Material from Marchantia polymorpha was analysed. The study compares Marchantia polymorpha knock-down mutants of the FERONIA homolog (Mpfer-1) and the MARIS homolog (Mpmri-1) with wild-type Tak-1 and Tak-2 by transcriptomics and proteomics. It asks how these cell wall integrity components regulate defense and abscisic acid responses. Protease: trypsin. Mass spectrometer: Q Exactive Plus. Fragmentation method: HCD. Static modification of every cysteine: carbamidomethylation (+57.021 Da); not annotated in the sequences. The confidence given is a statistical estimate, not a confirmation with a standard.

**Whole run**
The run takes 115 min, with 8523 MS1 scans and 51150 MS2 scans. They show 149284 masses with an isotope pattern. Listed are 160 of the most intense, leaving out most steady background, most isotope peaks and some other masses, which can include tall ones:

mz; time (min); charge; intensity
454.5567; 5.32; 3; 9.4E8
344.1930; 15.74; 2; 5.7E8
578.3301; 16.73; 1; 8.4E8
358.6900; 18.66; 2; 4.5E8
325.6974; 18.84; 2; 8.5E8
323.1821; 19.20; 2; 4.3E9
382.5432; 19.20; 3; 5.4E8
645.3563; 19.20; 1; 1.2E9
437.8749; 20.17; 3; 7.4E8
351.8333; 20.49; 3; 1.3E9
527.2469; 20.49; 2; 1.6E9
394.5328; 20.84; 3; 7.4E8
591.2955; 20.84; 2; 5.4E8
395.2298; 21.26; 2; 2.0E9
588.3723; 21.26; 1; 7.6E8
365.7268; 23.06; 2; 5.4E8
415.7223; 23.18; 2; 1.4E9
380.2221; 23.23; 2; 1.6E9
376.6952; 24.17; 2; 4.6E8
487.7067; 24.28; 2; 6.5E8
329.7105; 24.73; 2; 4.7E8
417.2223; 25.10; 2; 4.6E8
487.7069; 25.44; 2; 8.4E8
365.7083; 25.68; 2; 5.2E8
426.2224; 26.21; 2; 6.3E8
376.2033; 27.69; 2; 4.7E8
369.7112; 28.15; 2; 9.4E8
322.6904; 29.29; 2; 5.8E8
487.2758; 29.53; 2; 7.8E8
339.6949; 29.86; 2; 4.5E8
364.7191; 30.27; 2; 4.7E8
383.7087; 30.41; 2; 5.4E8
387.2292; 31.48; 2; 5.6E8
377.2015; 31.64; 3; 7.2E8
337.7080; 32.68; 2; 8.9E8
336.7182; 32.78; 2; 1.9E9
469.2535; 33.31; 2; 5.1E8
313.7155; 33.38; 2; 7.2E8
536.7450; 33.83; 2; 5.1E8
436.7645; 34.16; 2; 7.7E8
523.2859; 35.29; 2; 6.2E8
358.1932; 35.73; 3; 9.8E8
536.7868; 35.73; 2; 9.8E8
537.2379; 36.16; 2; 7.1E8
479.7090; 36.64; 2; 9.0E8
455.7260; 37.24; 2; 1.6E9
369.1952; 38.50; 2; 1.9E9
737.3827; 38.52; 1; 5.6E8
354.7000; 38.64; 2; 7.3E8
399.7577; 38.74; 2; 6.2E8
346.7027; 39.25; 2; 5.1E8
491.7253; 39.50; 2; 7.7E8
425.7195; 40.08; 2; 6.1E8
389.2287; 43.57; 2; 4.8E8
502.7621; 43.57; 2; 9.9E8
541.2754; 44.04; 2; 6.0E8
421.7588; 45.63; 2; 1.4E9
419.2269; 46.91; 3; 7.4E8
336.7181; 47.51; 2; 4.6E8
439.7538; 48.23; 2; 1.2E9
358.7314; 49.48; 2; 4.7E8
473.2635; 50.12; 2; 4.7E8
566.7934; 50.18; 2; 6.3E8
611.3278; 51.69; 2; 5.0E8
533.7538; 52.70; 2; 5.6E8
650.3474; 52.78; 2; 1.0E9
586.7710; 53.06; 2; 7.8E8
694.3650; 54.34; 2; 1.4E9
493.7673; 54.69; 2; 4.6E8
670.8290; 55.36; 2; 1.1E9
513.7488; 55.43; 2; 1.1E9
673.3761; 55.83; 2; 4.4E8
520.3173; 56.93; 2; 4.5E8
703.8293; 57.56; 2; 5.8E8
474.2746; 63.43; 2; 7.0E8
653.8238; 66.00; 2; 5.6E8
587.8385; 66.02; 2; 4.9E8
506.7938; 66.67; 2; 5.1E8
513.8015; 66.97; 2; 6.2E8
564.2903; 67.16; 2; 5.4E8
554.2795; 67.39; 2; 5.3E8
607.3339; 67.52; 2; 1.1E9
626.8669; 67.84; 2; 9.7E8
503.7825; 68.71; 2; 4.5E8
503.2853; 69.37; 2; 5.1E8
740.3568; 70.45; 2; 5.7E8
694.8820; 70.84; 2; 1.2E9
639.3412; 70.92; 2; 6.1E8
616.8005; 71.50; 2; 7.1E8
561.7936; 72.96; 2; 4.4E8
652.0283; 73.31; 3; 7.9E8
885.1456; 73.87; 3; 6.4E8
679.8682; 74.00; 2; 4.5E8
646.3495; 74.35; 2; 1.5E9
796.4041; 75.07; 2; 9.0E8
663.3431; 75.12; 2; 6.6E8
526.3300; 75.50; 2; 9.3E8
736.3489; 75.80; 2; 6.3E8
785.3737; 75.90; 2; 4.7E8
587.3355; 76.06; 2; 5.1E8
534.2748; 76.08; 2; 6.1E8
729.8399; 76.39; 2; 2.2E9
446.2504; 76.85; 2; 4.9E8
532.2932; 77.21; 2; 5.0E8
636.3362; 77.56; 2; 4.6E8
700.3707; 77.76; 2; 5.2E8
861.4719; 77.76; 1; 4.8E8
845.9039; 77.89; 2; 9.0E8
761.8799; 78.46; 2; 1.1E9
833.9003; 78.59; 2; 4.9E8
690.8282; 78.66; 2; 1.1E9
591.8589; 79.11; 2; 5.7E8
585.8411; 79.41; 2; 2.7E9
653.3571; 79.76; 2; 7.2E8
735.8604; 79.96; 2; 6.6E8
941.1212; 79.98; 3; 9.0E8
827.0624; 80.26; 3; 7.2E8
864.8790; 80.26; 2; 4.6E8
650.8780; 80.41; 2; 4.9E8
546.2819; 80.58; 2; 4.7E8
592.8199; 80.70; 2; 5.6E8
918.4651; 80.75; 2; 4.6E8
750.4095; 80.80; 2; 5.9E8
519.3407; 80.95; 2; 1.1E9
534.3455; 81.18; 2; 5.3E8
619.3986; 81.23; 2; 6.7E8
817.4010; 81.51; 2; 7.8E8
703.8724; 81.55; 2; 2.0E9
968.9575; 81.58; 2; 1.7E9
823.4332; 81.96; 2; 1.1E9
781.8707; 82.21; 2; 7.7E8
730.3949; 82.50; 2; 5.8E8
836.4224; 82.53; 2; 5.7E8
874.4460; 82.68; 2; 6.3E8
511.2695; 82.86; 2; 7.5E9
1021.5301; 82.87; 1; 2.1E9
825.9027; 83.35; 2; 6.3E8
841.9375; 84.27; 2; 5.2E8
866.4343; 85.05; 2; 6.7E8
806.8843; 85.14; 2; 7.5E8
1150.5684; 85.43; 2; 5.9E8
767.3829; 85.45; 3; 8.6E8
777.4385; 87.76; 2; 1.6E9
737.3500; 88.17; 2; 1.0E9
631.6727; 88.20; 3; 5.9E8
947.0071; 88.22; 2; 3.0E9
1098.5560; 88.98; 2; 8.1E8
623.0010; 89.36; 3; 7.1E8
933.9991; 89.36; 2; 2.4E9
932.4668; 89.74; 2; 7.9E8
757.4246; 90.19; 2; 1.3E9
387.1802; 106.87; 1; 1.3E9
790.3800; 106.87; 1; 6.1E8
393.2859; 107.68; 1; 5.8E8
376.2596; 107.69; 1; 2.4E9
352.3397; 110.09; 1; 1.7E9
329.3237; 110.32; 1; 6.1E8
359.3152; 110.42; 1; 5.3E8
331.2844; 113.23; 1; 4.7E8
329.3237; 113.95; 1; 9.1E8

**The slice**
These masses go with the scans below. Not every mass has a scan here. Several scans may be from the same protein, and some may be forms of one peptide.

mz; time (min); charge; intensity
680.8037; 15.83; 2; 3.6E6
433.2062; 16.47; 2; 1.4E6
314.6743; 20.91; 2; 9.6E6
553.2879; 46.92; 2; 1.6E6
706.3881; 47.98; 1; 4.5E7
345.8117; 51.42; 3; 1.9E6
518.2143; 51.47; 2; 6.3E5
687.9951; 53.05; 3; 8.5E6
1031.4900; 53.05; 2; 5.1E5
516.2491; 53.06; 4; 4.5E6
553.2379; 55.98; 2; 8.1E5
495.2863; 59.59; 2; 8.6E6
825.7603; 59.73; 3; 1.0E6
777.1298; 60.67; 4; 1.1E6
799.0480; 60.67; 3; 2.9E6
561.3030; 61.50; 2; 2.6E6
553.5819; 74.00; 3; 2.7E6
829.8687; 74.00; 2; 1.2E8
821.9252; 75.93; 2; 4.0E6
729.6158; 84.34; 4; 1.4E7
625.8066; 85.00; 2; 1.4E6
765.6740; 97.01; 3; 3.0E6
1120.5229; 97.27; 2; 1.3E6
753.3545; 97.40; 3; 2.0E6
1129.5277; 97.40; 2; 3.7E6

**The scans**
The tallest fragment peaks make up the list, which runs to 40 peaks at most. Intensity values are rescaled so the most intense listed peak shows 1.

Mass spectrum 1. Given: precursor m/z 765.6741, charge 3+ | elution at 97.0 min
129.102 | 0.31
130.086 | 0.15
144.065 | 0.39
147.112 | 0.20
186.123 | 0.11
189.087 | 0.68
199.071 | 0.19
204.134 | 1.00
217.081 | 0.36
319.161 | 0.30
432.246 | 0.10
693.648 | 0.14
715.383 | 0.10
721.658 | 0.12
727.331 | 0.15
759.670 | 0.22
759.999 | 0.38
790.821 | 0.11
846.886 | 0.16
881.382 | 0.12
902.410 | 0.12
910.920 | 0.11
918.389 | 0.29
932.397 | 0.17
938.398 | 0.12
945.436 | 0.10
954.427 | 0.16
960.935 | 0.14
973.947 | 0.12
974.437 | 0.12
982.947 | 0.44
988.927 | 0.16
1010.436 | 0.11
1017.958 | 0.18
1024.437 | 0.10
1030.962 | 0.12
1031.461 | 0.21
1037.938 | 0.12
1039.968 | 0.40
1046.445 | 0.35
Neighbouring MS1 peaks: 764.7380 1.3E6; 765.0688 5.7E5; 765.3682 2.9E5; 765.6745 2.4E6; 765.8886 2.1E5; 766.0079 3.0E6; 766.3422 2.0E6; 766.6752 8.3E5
Suggested sequence: not identified

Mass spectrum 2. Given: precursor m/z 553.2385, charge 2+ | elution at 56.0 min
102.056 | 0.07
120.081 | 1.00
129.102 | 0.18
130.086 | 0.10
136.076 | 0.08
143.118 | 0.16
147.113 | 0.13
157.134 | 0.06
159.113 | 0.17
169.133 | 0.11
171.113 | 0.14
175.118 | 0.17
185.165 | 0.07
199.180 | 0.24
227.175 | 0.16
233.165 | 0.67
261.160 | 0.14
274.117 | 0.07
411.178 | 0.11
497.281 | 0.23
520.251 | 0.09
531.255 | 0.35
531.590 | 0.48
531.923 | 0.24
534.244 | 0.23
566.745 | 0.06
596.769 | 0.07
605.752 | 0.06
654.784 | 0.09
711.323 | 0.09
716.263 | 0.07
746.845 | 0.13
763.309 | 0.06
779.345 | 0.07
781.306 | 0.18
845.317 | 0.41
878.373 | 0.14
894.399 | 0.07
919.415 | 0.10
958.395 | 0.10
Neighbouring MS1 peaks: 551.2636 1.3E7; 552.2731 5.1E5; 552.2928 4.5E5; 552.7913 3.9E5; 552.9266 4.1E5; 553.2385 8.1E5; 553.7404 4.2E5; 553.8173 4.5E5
Suggested sequence: FLEDM[+15.9949]CFK
Estimated confidence: 0.85
Peaks accounted for: imm F (120.081), a2 (233.165), y6 (845.317), y1-H2O (129.102), b2 (261.160), y1 (147.113), y1-NH3 (130.086), y7 (958.395), imm E (102.056), y7-CH4SO (894.399)

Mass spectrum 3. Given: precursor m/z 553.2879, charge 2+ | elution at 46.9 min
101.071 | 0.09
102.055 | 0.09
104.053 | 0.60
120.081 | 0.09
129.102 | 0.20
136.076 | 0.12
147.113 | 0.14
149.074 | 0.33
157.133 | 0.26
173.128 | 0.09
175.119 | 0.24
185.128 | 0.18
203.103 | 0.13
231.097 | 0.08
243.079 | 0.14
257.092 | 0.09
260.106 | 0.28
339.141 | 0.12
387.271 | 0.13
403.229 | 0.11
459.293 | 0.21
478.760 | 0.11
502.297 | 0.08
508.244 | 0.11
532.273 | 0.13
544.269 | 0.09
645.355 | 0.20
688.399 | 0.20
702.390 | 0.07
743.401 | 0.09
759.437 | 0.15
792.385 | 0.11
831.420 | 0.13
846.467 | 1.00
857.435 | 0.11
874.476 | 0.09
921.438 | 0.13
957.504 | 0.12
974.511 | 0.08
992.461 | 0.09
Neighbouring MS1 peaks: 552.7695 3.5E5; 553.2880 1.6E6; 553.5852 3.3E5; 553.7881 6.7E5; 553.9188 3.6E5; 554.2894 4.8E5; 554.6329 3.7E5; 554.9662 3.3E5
Suggested sequence: MQSASVDVIR
Estimated confidence: 0.99
Peaks accounted for: y8 (846.467), imm M (104.053), b2 (260.106), y1 (175.119), y6 (688.399), y7 (759.437), b2-NH3 (243.079), y3 (387.271), y9-NH3 (957.504), y9-H2O++ (478.760), imm Q (101.071), y4 (502.297)

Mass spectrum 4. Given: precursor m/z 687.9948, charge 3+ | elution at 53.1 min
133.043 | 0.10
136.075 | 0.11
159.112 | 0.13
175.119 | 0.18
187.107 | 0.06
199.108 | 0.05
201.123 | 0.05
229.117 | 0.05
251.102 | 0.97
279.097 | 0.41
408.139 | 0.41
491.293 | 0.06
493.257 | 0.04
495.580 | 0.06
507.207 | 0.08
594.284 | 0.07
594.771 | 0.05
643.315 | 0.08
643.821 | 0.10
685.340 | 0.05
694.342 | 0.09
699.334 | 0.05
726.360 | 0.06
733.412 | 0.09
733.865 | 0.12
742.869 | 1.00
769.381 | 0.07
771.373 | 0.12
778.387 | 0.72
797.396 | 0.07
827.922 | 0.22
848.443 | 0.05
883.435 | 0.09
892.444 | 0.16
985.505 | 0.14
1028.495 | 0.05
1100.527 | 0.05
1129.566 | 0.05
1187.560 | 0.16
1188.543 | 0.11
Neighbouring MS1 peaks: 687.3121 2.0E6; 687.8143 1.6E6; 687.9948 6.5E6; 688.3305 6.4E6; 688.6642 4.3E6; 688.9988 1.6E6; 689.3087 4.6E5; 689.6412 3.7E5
Suggested sequence: DYEVAPTVSDHDLESTKR
Estimated confidence: 0.99
Peaks accounted for: y13++ (742.869), a2 (251.102), y14++ (778.387), b2 (279.097), b3 (408.139), y15++ (827.922), y1 (175.119), y10 (1187.560), y16++ (892.444), y8 (985.505), internal-VS-CO (159.112), y13-H2O++ (733.865), imm Y (136.075), y11++ (643.821), y12++ (694.342), y16-H2O++ (883.435), y6 (733.412), b4 (507.207), y10++ (594.284), y14-H2O++ (769.381), y4 (491.293), internal-VS (187.107), y9 (1100.527), internal-TV (201.123), y7 (848.443), internal-PT (199.108), y12-H2O++ (685.340), internal-EV (229.117), y8++ (493.257)

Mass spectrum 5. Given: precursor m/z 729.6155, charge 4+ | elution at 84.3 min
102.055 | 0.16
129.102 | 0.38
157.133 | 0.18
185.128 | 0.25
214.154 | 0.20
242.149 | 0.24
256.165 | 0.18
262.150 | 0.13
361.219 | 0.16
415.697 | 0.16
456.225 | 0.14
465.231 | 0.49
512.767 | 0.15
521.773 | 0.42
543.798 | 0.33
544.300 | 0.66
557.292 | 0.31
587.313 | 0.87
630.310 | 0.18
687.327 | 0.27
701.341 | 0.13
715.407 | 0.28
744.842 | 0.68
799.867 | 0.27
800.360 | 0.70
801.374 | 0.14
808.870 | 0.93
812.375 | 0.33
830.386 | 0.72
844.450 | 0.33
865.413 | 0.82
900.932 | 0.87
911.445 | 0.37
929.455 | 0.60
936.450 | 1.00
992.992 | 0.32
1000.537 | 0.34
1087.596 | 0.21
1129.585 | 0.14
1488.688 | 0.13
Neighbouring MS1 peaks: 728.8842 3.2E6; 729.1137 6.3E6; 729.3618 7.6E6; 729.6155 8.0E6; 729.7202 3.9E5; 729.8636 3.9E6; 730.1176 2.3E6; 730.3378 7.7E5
Suggested sequence: not identified

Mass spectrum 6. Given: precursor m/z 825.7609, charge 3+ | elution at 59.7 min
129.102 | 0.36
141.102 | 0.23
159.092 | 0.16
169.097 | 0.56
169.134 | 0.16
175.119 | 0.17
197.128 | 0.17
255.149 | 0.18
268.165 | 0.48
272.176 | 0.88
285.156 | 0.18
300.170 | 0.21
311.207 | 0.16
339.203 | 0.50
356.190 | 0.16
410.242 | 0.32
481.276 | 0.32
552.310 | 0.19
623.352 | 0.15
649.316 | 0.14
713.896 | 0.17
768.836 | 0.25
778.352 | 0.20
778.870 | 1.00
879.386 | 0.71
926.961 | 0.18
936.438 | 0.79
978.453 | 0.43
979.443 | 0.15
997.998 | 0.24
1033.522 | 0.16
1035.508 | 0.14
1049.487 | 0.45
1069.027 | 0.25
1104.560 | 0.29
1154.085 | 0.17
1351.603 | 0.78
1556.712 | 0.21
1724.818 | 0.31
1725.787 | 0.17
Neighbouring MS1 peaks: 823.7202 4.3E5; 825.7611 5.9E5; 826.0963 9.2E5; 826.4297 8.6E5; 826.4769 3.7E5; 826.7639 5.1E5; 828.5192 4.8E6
Suggested sequence: APVAAAAAKPAPPANQAVTEDEVMR
Estimated confidence: 0.99
Peaks accounted for: y14++ (778.870), y7 (879.386), b2 (169.097), b4 (339.203), b3 (268.165), y9 (1049.487), y8 (978.453), b5 (410.242), b6 (481.276), y16 (1724.818), y22++ (1104.560), y21++ (1069.027), y19++ (997.998), a2 (141.102), y14 (1556.712), y6 (778.352), b7 (552.310), internal-AAAA (285.156), y17++ (926.961), y1 (175.119), b16++ (713.896), internal-PV (197.128), y23++ (1154.085), internal-PV-CO (169.134), y20++ (1033.522), a4 (311.207), b8 (623.352)

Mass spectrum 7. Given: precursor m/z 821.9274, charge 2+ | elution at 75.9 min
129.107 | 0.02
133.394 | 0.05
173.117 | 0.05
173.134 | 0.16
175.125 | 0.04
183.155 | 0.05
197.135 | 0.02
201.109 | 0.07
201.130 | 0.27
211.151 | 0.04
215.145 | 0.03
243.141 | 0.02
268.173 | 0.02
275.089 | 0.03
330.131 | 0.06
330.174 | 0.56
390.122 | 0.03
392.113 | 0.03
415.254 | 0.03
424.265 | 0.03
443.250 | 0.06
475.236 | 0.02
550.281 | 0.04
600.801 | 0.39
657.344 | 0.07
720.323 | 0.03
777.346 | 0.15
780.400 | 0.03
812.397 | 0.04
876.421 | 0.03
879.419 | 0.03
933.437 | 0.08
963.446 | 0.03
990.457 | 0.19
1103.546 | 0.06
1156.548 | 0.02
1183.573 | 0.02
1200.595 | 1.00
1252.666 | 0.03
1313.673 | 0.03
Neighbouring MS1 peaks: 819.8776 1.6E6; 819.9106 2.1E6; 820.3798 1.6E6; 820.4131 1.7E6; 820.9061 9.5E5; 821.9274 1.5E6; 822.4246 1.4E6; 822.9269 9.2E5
Suggested sequence: SIEIPLGGVGSSAGGGER
Estimated confidence: 0.90
Peaks accounted for: y14 (1200.595), y14++ (600.801), y12 (990.457), y9 (777.346), y11 (933.437), y15++ (657.344), b4 (443.250), y13 (1103.546), y8 (720.323), y15 (1313.673), a4 (415.254), y10 (876.421), y14-NH3 (1183.573)

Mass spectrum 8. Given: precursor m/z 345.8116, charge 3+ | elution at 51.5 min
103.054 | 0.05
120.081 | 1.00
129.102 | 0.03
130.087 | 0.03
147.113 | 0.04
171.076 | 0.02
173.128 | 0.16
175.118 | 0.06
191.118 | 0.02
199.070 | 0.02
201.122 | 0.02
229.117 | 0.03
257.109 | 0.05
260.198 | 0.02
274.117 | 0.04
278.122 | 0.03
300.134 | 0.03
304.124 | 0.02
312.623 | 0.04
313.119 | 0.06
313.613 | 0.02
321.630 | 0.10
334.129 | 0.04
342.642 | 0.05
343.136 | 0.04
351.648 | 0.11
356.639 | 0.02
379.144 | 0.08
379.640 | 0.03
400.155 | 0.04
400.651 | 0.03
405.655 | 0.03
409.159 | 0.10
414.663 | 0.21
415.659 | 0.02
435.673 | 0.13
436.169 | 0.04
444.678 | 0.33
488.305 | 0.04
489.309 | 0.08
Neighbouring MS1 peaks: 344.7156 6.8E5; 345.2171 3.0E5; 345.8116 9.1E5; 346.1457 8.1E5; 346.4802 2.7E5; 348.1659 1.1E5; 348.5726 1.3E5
Suggested sequence: FADENFVR, carrying a calcium ion in place of two protons (+37.947 Da) at an undetermined site
Estimated confidence: 0.85
Peaks accounted for: imm F (120.081), y7++ (444.678), y7-H2O++ (435.673), y5++ (351.648), y6++ (409.159), y1 (175.118), y5-H2O++ (342.642), y6-H2O++ (400.155), y7-NH3++ (436.169), y5-NH3++ (343.136), y6-NH3++ (400.651), a2 (191.118)

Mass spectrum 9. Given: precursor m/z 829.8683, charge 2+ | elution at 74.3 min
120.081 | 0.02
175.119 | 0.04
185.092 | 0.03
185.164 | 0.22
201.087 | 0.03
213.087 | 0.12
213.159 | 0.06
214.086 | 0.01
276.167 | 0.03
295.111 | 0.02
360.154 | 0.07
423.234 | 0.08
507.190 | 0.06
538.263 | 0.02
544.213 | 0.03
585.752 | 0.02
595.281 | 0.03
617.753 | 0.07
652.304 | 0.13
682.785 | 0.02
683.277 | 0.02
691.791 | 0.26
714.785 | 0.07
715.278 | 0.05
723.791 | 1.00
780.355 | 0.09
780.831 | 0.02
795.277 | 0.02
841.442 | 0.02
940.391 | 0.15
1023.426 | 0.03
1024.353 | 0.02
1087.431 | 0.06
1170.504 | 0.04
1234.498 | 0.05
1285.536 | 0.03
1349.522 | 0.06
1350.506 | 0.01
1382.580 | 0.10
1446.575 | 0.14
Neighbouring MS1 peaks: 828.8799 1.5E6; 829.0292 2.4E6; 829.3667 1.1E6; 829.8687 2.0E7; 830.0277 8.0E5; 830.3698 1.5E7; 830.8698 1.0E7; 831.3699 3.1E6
Suggested sequence: VIPDFM[+15.9949]CQGGDFTR
Estimated confidence: 0.99
Peaks accounted for: y12++ (723.791), y12-CH4SO++ (691.791), a2 (185.164), y8 (940.391), y12 (1446.575), y6 (652.304), internal-PD (213.087), y12-CH4SO (1382.580), y7 (780.355), y3 (423.234), internal-PDF (360.154), y10++ (617.753), y12-H2O++ (714.785), b2 (213.159), y9 (1087.431), internal-PDFM[+15.9949] (507.190), y11 (1349.522), y10 (1234.498), y12-NH3++ (715.278), y10-CH4SO (1170.504), y1 (175.119), y9-CH4SO (1023.426), internal-PD-CO (185.092), y5 (595.281), y9++ (544.213), y2 (276.167), imm F (120.081), internal-PDFM[+15.9949]CQ (795.277), y10-CH4SO++ (585.752), internal-FM[+15.9949] (295.111), y4 (538.263)

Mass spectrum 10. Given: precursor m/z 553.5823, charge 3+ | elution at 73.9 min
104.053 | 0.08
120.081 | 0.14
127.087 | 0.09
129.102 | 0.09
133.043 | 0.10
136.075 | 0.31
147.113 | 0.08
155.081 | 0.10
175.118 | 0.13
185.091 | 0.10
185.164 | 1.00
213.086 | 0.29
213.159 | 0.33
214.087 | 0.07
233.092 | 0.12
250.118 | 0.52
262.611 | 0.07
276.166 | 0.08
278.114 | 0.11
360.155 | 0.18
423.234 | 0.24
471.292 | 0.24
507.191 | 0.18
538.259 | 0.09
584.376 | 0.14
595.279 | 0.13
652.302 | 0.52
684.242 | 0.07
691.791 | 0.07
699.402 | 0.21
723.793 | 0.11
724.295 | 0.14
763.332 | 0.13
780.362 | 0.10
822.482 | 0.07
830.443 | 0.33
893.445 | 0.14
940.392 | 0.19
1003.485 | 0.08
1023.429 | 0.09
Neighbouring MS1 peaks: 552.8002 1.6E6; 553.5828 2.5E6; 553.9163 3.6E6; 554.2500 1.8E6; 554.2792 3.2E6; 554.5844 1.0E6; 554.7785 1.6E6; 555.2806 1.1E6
The same neutral mass as scan 9, at another charge and at about the same time. Shared peaks include that scan's y2, y3, y4, y5, y6, y7, y8 and y12++.
Suggested sequence: VIPDFM[+15.9949]CQGGDFTR
Estimated confidence: 0.99
Peaks accounted for: a2 (185.164), y6 (652.302), b2 (213.159), internal-PD (213.086), y3 (423.234), y8 (940.392), internal-PDF (360.155), internal-PDFM[+15.9949] (507.191), imm F (120.081), y12++ 13C (724.295), y5 (595.279), y1 (175.118), y7-NH3 (763.332), y12++ (723.793), internal-PD-CO (185.091), imm C(cam) (133.043), y7 (780.362), y4 (538.259), y9-CH4SO (1023.429), y2 (276.166), imm M (104.053), y12-CH4SO++ (691.791)

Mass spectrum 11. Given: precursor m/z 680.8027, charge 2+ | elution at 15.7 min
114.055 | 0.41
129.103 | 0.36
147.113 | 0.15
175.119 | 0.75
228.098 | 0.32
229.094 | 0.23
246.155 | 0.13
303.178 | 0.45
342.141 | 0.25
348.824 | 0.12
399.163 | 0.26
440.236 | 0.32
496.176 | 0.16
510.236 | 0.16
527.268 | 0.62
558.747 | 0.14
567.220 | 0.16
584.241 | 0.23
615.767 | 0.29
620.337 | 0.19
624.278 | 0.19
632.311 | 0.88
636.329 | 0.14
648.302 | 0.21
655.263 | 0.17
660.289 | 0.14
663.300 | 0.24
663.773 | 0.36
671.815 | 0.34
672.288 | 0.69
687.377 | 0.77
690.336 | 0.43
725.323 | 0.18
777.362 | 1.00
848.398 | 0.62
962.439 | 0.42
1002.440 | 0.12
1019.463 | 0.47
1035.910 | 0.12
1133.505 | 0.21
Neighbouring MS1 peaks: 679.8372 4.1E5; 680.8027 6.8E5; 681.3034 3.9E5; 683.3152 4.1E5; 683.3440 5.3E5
Suggested sequence: [+42.0106]-ANNGNASYSHQR
Estimated confidence: 0.99
Peaks accounted for: y6 (777.362), y1 (175.119), parent-NH3++ (672.288), y4 (527.268), y7 (848.398), y9 (1019.463), y2 (303.178), y5 (690.336), y8 (962.439), b1 (114.055), b2 (228.098), y3 (440.236), y11-NH3++ (615.767), b4 (399.163), b3 (342.141), internal-NN (229.094), b6 (584.241), y10 (1133.505), y11++ (624.278), b6-NH3 (567.220), y9++ (510.236), b5-NH3 (496.176), y10-NH3++ (558.747), y9-NH3 (1002.440)

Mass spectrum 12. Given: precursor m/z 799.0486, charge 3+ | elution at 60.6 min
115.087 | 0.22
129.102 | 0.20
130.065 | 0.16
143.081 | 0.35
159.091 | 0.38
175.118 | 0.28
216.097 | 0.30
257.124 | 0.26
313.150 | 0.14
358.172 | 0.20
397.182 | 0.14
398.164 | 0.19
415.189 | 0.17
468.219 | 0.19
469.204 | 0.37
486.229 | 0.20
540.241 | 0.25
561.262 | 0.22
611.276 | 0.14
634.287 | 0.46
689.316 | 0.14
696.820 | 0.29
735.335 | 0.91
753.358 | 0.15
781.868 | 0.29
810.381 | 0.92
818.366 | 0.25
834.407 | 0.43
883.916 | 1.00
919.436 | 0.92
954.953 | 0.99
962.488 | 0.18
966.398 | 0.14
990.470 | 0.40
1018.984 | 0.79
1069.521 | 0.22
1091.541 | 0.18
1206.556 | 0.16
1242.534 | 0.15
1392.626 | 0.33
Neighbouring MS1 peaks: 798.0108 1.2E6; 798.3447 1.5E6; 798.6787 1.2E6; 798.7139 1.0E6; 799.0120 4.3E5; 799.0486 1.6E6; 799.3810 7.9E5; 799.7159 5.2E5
Suggested sequence: AANTGAAAFGGIADDEKVTGGGGSSGR as its M+1 isotope
Estimated confidence: 0.99
Peaks accounted for: y19++ (883.916), y21++ (954.953), y18++ (810.381), y20++ (919.436), y9 (735.335), y23++ (1018.984), y8 (634.287), y10 (834.407), y22++ (990.470), b6-NH3 (469.204), b2 (143.081), y15 (1392.626), internal-NT (216.097), y17++ (781.868), y15++ (696.820), y1 (175.118), b3 (257.124), b7-NH3 (540.241), a2 (115.087), b6 (486.229), b4 (358.172), b5-NH3 (398.164), b6-H2O (468.219), y12 (1091.541), y11 (962.488), b5 (415.189), y13 (1206.556), y16++ (753.358), b8-NH3 (611.276), b5-H2O (397.182)

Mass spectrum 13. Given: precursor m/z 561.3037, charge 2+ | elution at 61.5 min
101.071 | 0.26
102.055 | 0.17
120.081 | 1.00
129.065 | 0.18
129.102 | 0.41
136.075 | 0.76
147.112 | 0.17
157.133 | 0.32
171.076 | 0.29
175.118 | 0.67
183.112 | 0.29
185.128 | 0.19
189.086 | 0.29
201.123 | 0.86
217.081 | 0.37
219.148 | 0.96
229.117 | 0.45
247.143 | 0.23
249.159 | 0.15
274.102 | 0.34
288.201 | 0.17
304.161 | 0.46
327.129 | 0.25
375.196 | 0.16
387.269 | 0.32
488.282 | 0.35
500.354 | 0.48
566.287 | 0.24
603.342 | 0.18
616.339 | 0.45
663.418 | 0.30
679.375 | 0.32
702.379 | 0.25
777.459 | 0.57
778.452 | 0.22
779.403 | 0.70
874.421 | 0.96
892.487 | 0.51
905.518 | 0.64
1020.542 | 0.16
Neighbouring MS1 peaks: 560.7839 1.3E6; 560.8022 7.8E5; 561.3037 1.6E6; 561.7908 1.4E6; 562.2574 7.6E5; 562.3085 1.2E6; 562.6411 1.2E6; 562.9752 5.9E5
Suggested sequence: TDGANYIVLR
Estimated confidence: 0.99
Peaks accounted for: imm Y (136.075), y1 (175.118), y8 (905.518), y6 (777.459), y4 (500.354), b2 (217.081), b3 (274.102), y3 (387.269), y5 (663.418), a2 (189.086), b4-H2O (327.129), y2 (288.201), y9 (1020.542)

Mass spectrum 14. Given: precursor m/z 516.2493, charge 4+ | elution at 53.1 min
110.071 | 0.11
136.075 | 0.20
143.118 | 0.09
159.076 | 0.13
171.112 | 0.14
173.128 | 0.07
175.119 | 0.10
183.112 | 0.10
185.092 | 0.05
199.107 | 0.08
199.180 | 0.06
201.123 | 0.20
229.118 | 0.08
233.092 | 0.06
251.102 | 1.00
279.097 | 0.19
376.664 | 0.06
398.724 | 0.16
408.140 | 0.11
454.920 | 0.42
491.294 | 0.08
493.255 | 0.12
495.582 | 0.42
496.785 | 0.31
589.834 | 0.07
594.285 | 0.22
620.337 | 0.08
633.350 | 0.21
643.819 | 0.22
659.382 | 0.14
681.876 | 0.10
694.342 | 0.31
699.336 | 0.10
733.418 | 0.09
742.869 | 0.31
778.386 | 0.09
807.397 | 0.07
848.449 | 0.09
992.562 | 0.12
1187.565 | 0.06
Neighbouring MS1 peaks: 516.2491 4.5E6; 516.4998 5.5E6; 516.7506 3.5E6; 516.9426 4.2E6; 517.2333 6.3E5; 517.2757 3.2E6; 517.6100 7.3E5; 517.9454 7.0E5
The same neutral mass as scan 4, in a different charge state and at about the same time. Recurring here: that scan's y7, y8++, y10, y10++, y11++, y12++, y13++ and y14++.
Suggested sequence: DYEVAPTVSDHDLESTKR
Estimated confidence: 0.99
Peaks accounted for: a2 (251.102), y13+++ (495.582), y13++ (742.869), y12++ (694.342), y11++ (643.819), y10++ (594.285), imm Y (136.075), internal-TV (201.123), b2 (279.097), internal-VA (171.112), y8++ (493.255), imm H (110.071), b3 (408.140), y1 (175.119), internal-TV-H2O (183.112), y14++ (778.386), y7 (848.449), internal-VA-CO (143.118), y6 (733.418), y4 (491.294), internal-PT (199.107), internal-EV (229.118), y5 (620.337), internal-TV-CO (173.128), y10 (1187.565)

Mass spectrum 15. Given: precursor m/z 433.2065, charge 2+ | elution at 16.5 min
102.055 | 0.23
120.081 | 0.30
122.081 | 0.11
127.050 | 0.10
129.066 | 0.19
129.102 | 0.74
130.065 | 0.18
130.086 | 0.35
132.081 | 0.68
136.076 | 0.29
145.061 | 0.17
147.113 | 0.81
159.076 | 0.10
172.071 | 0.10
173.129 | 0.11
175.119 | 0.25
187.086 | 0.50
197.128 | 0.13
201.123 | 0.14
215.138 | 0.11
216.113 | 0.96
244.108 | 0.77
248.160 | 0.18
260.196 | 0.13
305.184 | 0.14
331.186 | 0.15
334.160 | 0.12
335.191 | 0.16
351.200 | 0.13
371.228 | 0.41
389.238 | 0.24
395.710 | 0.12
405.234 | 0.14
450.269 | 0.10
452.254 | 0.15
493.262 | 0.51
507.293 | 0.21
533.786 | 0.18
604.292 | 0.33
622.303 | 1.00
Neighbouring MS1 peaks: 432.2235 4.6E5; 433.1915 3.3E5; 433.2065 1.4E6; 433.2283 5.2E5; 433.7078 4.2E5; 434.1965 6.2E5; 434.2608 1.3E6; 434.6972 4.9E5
Suggested sequence: GWEGTSTK
Estimated confidence: 0.99
Peaks accounted for: y6 (622.303), a2 (216.113), y1 (147.113), b2 (244.108), y1-H2O (129.102), y5 (493.262), y1-NH3 (130.086), y6-H2O (604.292), imm E (102.055), y2 (248.160), y3 (335.191), internal-GT (159.076)

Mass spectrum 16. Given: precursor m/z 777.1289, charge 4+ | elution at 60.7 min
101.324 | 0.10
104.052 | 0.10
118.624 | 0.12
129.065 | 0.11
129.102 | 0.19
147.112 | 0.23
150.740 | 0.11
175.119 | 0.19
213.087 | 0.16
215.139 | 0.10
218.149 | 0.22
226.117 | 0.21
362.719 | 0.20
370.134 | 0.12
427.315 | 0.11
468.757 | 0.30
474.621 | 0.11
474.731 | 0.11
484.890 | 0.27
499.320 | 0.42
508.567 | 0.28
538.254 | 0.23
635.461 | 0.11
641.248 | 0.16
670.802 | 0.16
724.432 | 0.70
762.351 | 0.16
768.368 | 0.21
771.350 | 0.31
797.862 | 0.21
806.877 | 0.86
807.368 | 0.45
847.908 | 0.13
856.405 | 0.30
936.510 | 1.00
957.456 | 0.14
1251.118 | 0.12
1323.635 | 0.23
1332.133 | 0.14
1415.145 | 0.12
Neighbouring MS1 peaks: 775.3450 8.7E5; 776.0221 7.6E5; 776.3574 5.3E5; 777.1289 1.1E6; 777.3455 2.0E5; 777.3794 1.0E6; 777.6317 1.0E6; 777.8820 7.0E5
Suggested sequence: HSDSDVKESSTPVTAAVAGGDSAPDPQPAIAK
Estimated confidence: 0.90
Peaks accounted for: y9 (936.510), b16++ (806.877), y7 (724.432), y5 (499.320), b15++ (771.350), y9++ (468.757), b17++ (856.405), y14 (1323.635), b16+++ (538.254), y1 (147.112), y2 (218.149), internal-PQ (226.117), b16-H2O++ (797.862), y7++ (362.719), y1-H2O (129.102), internal-PD (213.087), b15-H2O++ (762.351), b6 (641.248), internal-AG (129.065)

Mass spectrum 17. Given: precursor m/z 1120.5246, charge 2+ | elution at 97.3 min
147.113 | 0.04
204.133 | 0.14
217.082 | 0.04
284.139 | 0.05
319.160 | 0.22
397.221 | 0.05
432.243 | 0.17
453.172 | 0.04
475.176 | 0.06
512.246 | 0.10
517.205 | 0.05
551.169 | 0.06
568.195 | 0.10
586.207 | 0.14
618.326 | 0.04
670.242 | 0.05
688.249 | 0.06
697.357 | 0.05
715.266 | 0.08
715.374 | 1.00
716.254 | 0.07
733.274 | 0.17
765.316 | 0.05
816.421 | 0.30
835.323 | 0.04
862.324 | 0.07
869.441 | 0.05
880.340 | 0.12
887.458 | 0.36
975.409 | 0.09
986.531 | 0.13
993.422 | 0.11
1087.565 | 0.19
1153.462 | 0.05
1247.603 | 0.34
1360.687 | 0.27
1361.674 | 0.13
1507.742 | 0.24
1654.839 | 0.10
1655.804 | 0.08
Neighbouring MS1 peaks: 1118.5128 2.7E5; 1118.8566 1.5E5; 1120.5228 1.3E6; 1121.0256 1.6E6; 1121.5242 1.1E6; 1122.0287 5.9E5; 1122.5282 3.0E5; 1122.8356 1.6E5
Suggested sequence: DTNGSQ[-17.0265]FFLCTVATPWLDGK
Estimated confidence: 0.65
Alternative assignments: DTN[-17.0265]GSQFFLCTVATPWLDGK (0.10)
The fragments leave the site open.
Peaks accounted for (first sequence): y6 (715.374), y8 (887.458), y11 (1247.603), y7 (816.421), y12 (1360.687), y13 (1507.742), y3 (319.160), y10 (1087.565), y4 (432.243), b7 (733.274), y2 (204.133), b6 (586.207), y9 (986.531), b8 (880.340), b9 (993.422), b6-H2O (568.195), internal-PWLD (512.246), b9-H2O (975.409), b7-H2O (715.266), b7-NH3 (716.254), b8-H2O (862.324), b5 (475.176), internal-PW (284.139), y6-H2O (697.357), b10 (1153.462), y8-H2O (869.441), internal-PWL (397.221), y5 (618.326), y1 (147.113), b2 (217.082)

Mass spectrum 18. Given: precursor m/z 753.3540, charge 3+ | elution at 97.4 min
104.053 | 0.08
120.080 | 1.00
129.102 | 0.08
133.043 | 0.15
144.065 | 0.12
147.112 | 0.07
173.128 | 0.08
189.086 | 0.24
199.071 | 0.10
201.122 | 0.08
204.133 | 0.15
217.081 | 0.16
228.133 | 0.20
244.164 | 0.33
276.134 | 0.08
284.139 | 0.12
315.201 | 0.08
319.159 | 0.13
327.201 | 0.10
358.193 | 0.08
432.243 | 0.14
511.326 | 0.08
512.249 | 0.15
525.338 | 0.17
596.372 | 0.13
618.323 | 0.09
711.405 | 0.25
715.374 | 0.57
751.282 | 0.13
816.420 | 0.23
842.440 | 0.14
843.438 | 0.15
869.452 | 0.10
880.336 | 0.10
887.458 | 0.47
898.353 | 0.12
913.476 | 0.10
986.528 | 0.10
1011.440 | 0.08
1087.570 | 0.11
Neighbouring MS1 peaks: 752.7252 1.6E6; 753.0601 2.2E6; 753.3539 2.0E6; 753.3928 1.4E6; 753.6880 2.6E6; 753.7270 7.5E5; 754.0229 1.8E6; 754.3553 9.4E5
Suggested sequence: DTN[+0.9840]GSQFFLCTVATPWLDGK
Estimated confidence: 0.85
Alternative assignments: DTNGSQ[+0.9840]FFLCTVATPWLDGK (0.05)
The fragments leave the site open.
Peaks accounted for (first sequence): imm F (120.080), y6 (715.374), y8 (887.458), a2 (189.086), y7 (816.420), b2 (217.081), internal-PWLD (512.249), y2 (204.133), imm C(cam) (133.043), y4 (432.243), b7 (751.282), y3 (319.159), b8 (898.353), internal-PW (284.139), y10 (1087.570), y9 (986.528), b8-H2O (880.336), y8-H2O (869.452), b2-H2O (199.071), y5 (618.323), internal-TV-CO (173.128), y1-H2O (129.102), b9 (1011.440), internal-QF (276.134), y6++ (358.193), internal-TV (201.122), y1 (147.112)

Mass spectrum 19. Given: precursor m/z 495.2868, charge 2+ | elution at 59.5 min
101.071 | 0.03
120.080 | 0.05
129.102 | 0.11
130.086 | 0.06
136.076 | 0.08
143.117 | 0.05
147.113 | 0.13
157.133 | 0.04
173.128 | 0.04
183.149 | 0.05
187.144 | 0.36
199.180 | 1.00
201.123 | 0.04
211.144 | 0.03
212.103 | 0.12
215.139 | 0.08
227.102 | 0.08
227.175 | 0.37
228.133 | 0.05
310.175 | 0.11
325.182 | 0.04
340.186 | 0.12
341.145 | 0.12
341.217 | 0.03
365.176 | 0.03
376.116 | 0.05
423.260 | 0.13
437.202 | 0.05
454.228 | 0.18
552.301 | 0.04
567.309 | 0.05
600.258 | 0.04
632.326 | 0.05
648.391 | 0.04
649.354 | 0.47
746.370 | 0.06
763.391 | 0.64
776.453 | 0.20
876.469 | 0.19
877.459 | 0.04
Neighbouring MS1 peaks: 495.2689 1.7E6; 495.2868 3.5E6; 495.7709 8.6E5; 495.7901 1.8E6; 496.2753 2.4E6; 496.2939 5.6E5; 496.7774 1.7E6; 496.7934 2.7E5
Suggested sequence: LLNPELYK
Estimated confidence: 0.99
Peaks accounted for: a2 (199.180), y6 (763.391), y5 (649.354), b2 (227.175), y7 (876.469), internal-LNPE (454.228), y1 (147.113), y3 (423.260), internal-PEL (340.186), internal-NP (212.103), internal-NPE (341.145), y1-H2O (129.102), y2 (310.175), imm Y (136.076), internal-PE (227.102), y6-NH3 (746.370), y1-NH3 (130.086), internal-LN (228.133), b5 (567.309), y5-NH3 (632.326), y5++ (325.182), y4 (552.301), b3 (341.217)

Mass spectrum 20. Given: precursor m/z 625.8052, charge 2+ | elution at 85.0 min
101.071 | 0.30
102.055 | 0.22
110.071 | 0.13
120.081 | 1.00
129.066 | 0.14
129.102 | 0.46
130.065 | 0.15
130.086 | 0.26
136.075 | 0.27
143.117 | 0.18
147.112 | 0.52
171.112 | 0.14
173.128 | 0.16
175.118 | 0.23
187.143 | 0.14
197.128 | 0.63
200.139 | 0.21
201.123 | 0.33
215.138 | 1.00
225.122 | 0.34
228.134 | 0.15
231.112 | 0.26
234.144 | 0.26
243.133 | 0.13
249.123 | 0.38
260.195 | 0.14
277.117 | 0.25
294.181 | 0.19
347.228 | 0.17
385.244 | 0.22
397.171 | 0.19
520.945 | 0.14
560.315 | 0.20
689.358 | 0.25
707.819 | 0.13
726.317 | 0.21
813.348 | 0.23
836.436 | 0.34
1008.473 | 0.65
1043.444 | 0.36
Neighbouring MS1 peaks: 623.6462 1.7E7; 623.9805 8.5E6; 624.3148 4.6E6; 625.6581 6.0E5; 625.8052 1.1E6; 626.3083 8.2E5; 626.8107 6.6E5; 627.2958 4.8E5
Suggested sequence: EIGDFENWIK
Estimated confidence: 0.99
Peaks accounted for: imm F (120.081), a2 (215.138), y8 (1008.473), y1 (147.112), y1-H2O (129.102), internal-FE-CO (249.123), b2-H2O (225.122), y6 (836.436), y1-NH3 (130.086), internal-FE (277.117), y5 (689.358), a1 (102.055), y4 (560.315), b4-H2O (397.171), internal-IG-CO (143.117), internal-IG (171.112), y2 (260.195), b2 (243.133)

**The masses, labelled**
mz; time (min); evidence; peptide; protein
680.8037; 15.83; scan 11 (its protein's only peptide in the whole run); [+42.0106]-ANNGNASYSHQR; Chalcone synthase (A0A176W4B0) (rests on one peptide)
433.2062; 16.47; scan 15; GWEGTSTK; Pre-mRNA polyadenylation factor Fip1 domain-containing protein (A0AAF6BIA1)
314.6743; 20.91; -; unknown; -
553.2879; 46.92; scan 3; MQSASVDVIR; MTPSL7
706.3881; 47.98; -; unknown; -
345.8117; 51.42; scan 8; FADENFVR + a calcium ion in place of two protons (+37.947 Da) (site open); Peptidyl-prolyl cis-trans isomerase (A0A176VHH1)
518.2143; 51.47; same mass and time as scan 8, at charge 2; FADENFVR and a calcium ion in place of two protons (+37.947 Da), position not fixed by the fragments; Peptidyl-prolyl cis-trans isomerase (A0A176VHH1)
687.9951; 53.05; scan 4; DYEVAPTVSDHDLESTKR; Uncharacterized protein (A0A176WLK6)
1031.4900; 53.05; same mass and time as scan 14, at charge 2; DYEVAPTVSDHDLESTKR; Uncharacterized protein (A0A176WLK6)
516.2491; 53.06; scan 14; DYEVAPTVSDHDLESTKR; Uncharacterized protein (A0A176WLK6)
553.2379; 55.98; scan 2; FLEDM[+15.9949]CFK; MTPSL7
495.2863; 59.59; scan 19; LLNPELYK; MTPSL7
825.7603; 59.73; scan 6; APVAAAAAKPAPPANQAVTEDEVMR; Transcription initiation factor IIF subunit alpha (A0A176WQJ6)
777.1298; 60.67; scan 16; HSDSDVKESSTPVTAAVAGGDSAPDPQPAIAK; Pre-mRNA polyadenylation factor Fip1 domain-containing protein (A0AAF6BIA1)
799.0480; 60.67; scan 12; AANTGAAAFGGIADDEKVTGGGGSSGR as its M+1 isotope; Transcription initiation factor IIF subunit alpha (A0A176WQJ6)
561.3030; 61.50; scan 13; TDGANYIVLR; Transcription initiation factor IIF subunit alpha (A0A176WQJ6)
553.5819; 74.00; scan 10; VIPDFM[+15.9949]CQGGDFTR; Peptidyl-prolyl cis-trans isomerase (A0A176VHH1)
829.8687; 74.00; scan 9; VIPDFM[+15.9949]CQGGDFTR; Peptidyl-prolyl cis-trans isomerase (A0A176VHH1)
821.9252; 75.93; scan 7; SIEIPLGGVGSSAGGGER; Pre-mRNA polyadenylation factor Fip1 domain-containing protein (A0AAF6BIA1)
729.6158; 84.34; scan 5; unknown; -
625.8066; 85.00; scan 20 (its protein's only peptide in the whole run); EIGDFENWIK; Biogenesis of lysosome-related organelles complex 1 subunit 1 (A0A176VUQ8) (rests on one peptide)
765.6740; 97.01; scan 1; unknown; -
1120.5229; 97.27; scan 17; DTNGSQ[-17.0265]FFLCTVATPWLDGK (uncertain); Peptidyl-prolyl cis-trans isomerase (A0A176VHH1), if the peptide is right
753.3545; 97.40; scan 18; DTN[+0.9840]GSQFFLCTVATPWLDGK (site uncertain); Peptidyl-prolyl cis-trans isomerase (A0A176VHH1)
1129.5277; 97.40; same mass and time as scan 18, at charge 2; DTN[+0.9840]GSQFFLCTVATPWLDGK (site uncertain); Peptidyl-prolyl cis-trans isomerase (A0A176VHH1)

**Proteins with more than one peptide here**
- Scans 2, 3 and 19: 3 peptides of Terpene synthase-like protein (MTPSL7, A0A1L5YKS5). These scans cover residues 27-34, 58-67 and 128-135 of its 362 residues.
- Scans 6, 12 and 13: 3 peptides of Transcription initiation factor IIF subunit alpha (AXG93_2528s1610, A0A176WQJ6). These scans cover residues 209-235, 485-509 and 552-561 of its 562 residues.
- Scans 7, 15 and 16: 3 peptides of Pre-mRNA polyadenylation factor Fip1 domain-containing protein (Mp_5g14310, A0AAF6BIA1). These scans cover residues 155-172, 1209-1216 and 1405-1436 of its 1487 residues.
- Scans 8, 9, 10 and 18: 3 peptides of Peptidyl-prolyl cis-trans isomerase (AXG93_3932s1030, A0A176VHH1). These scans cover residues 66-79, 93-100 and 116-135 of its 175 residues. Scan 17 may belong here too.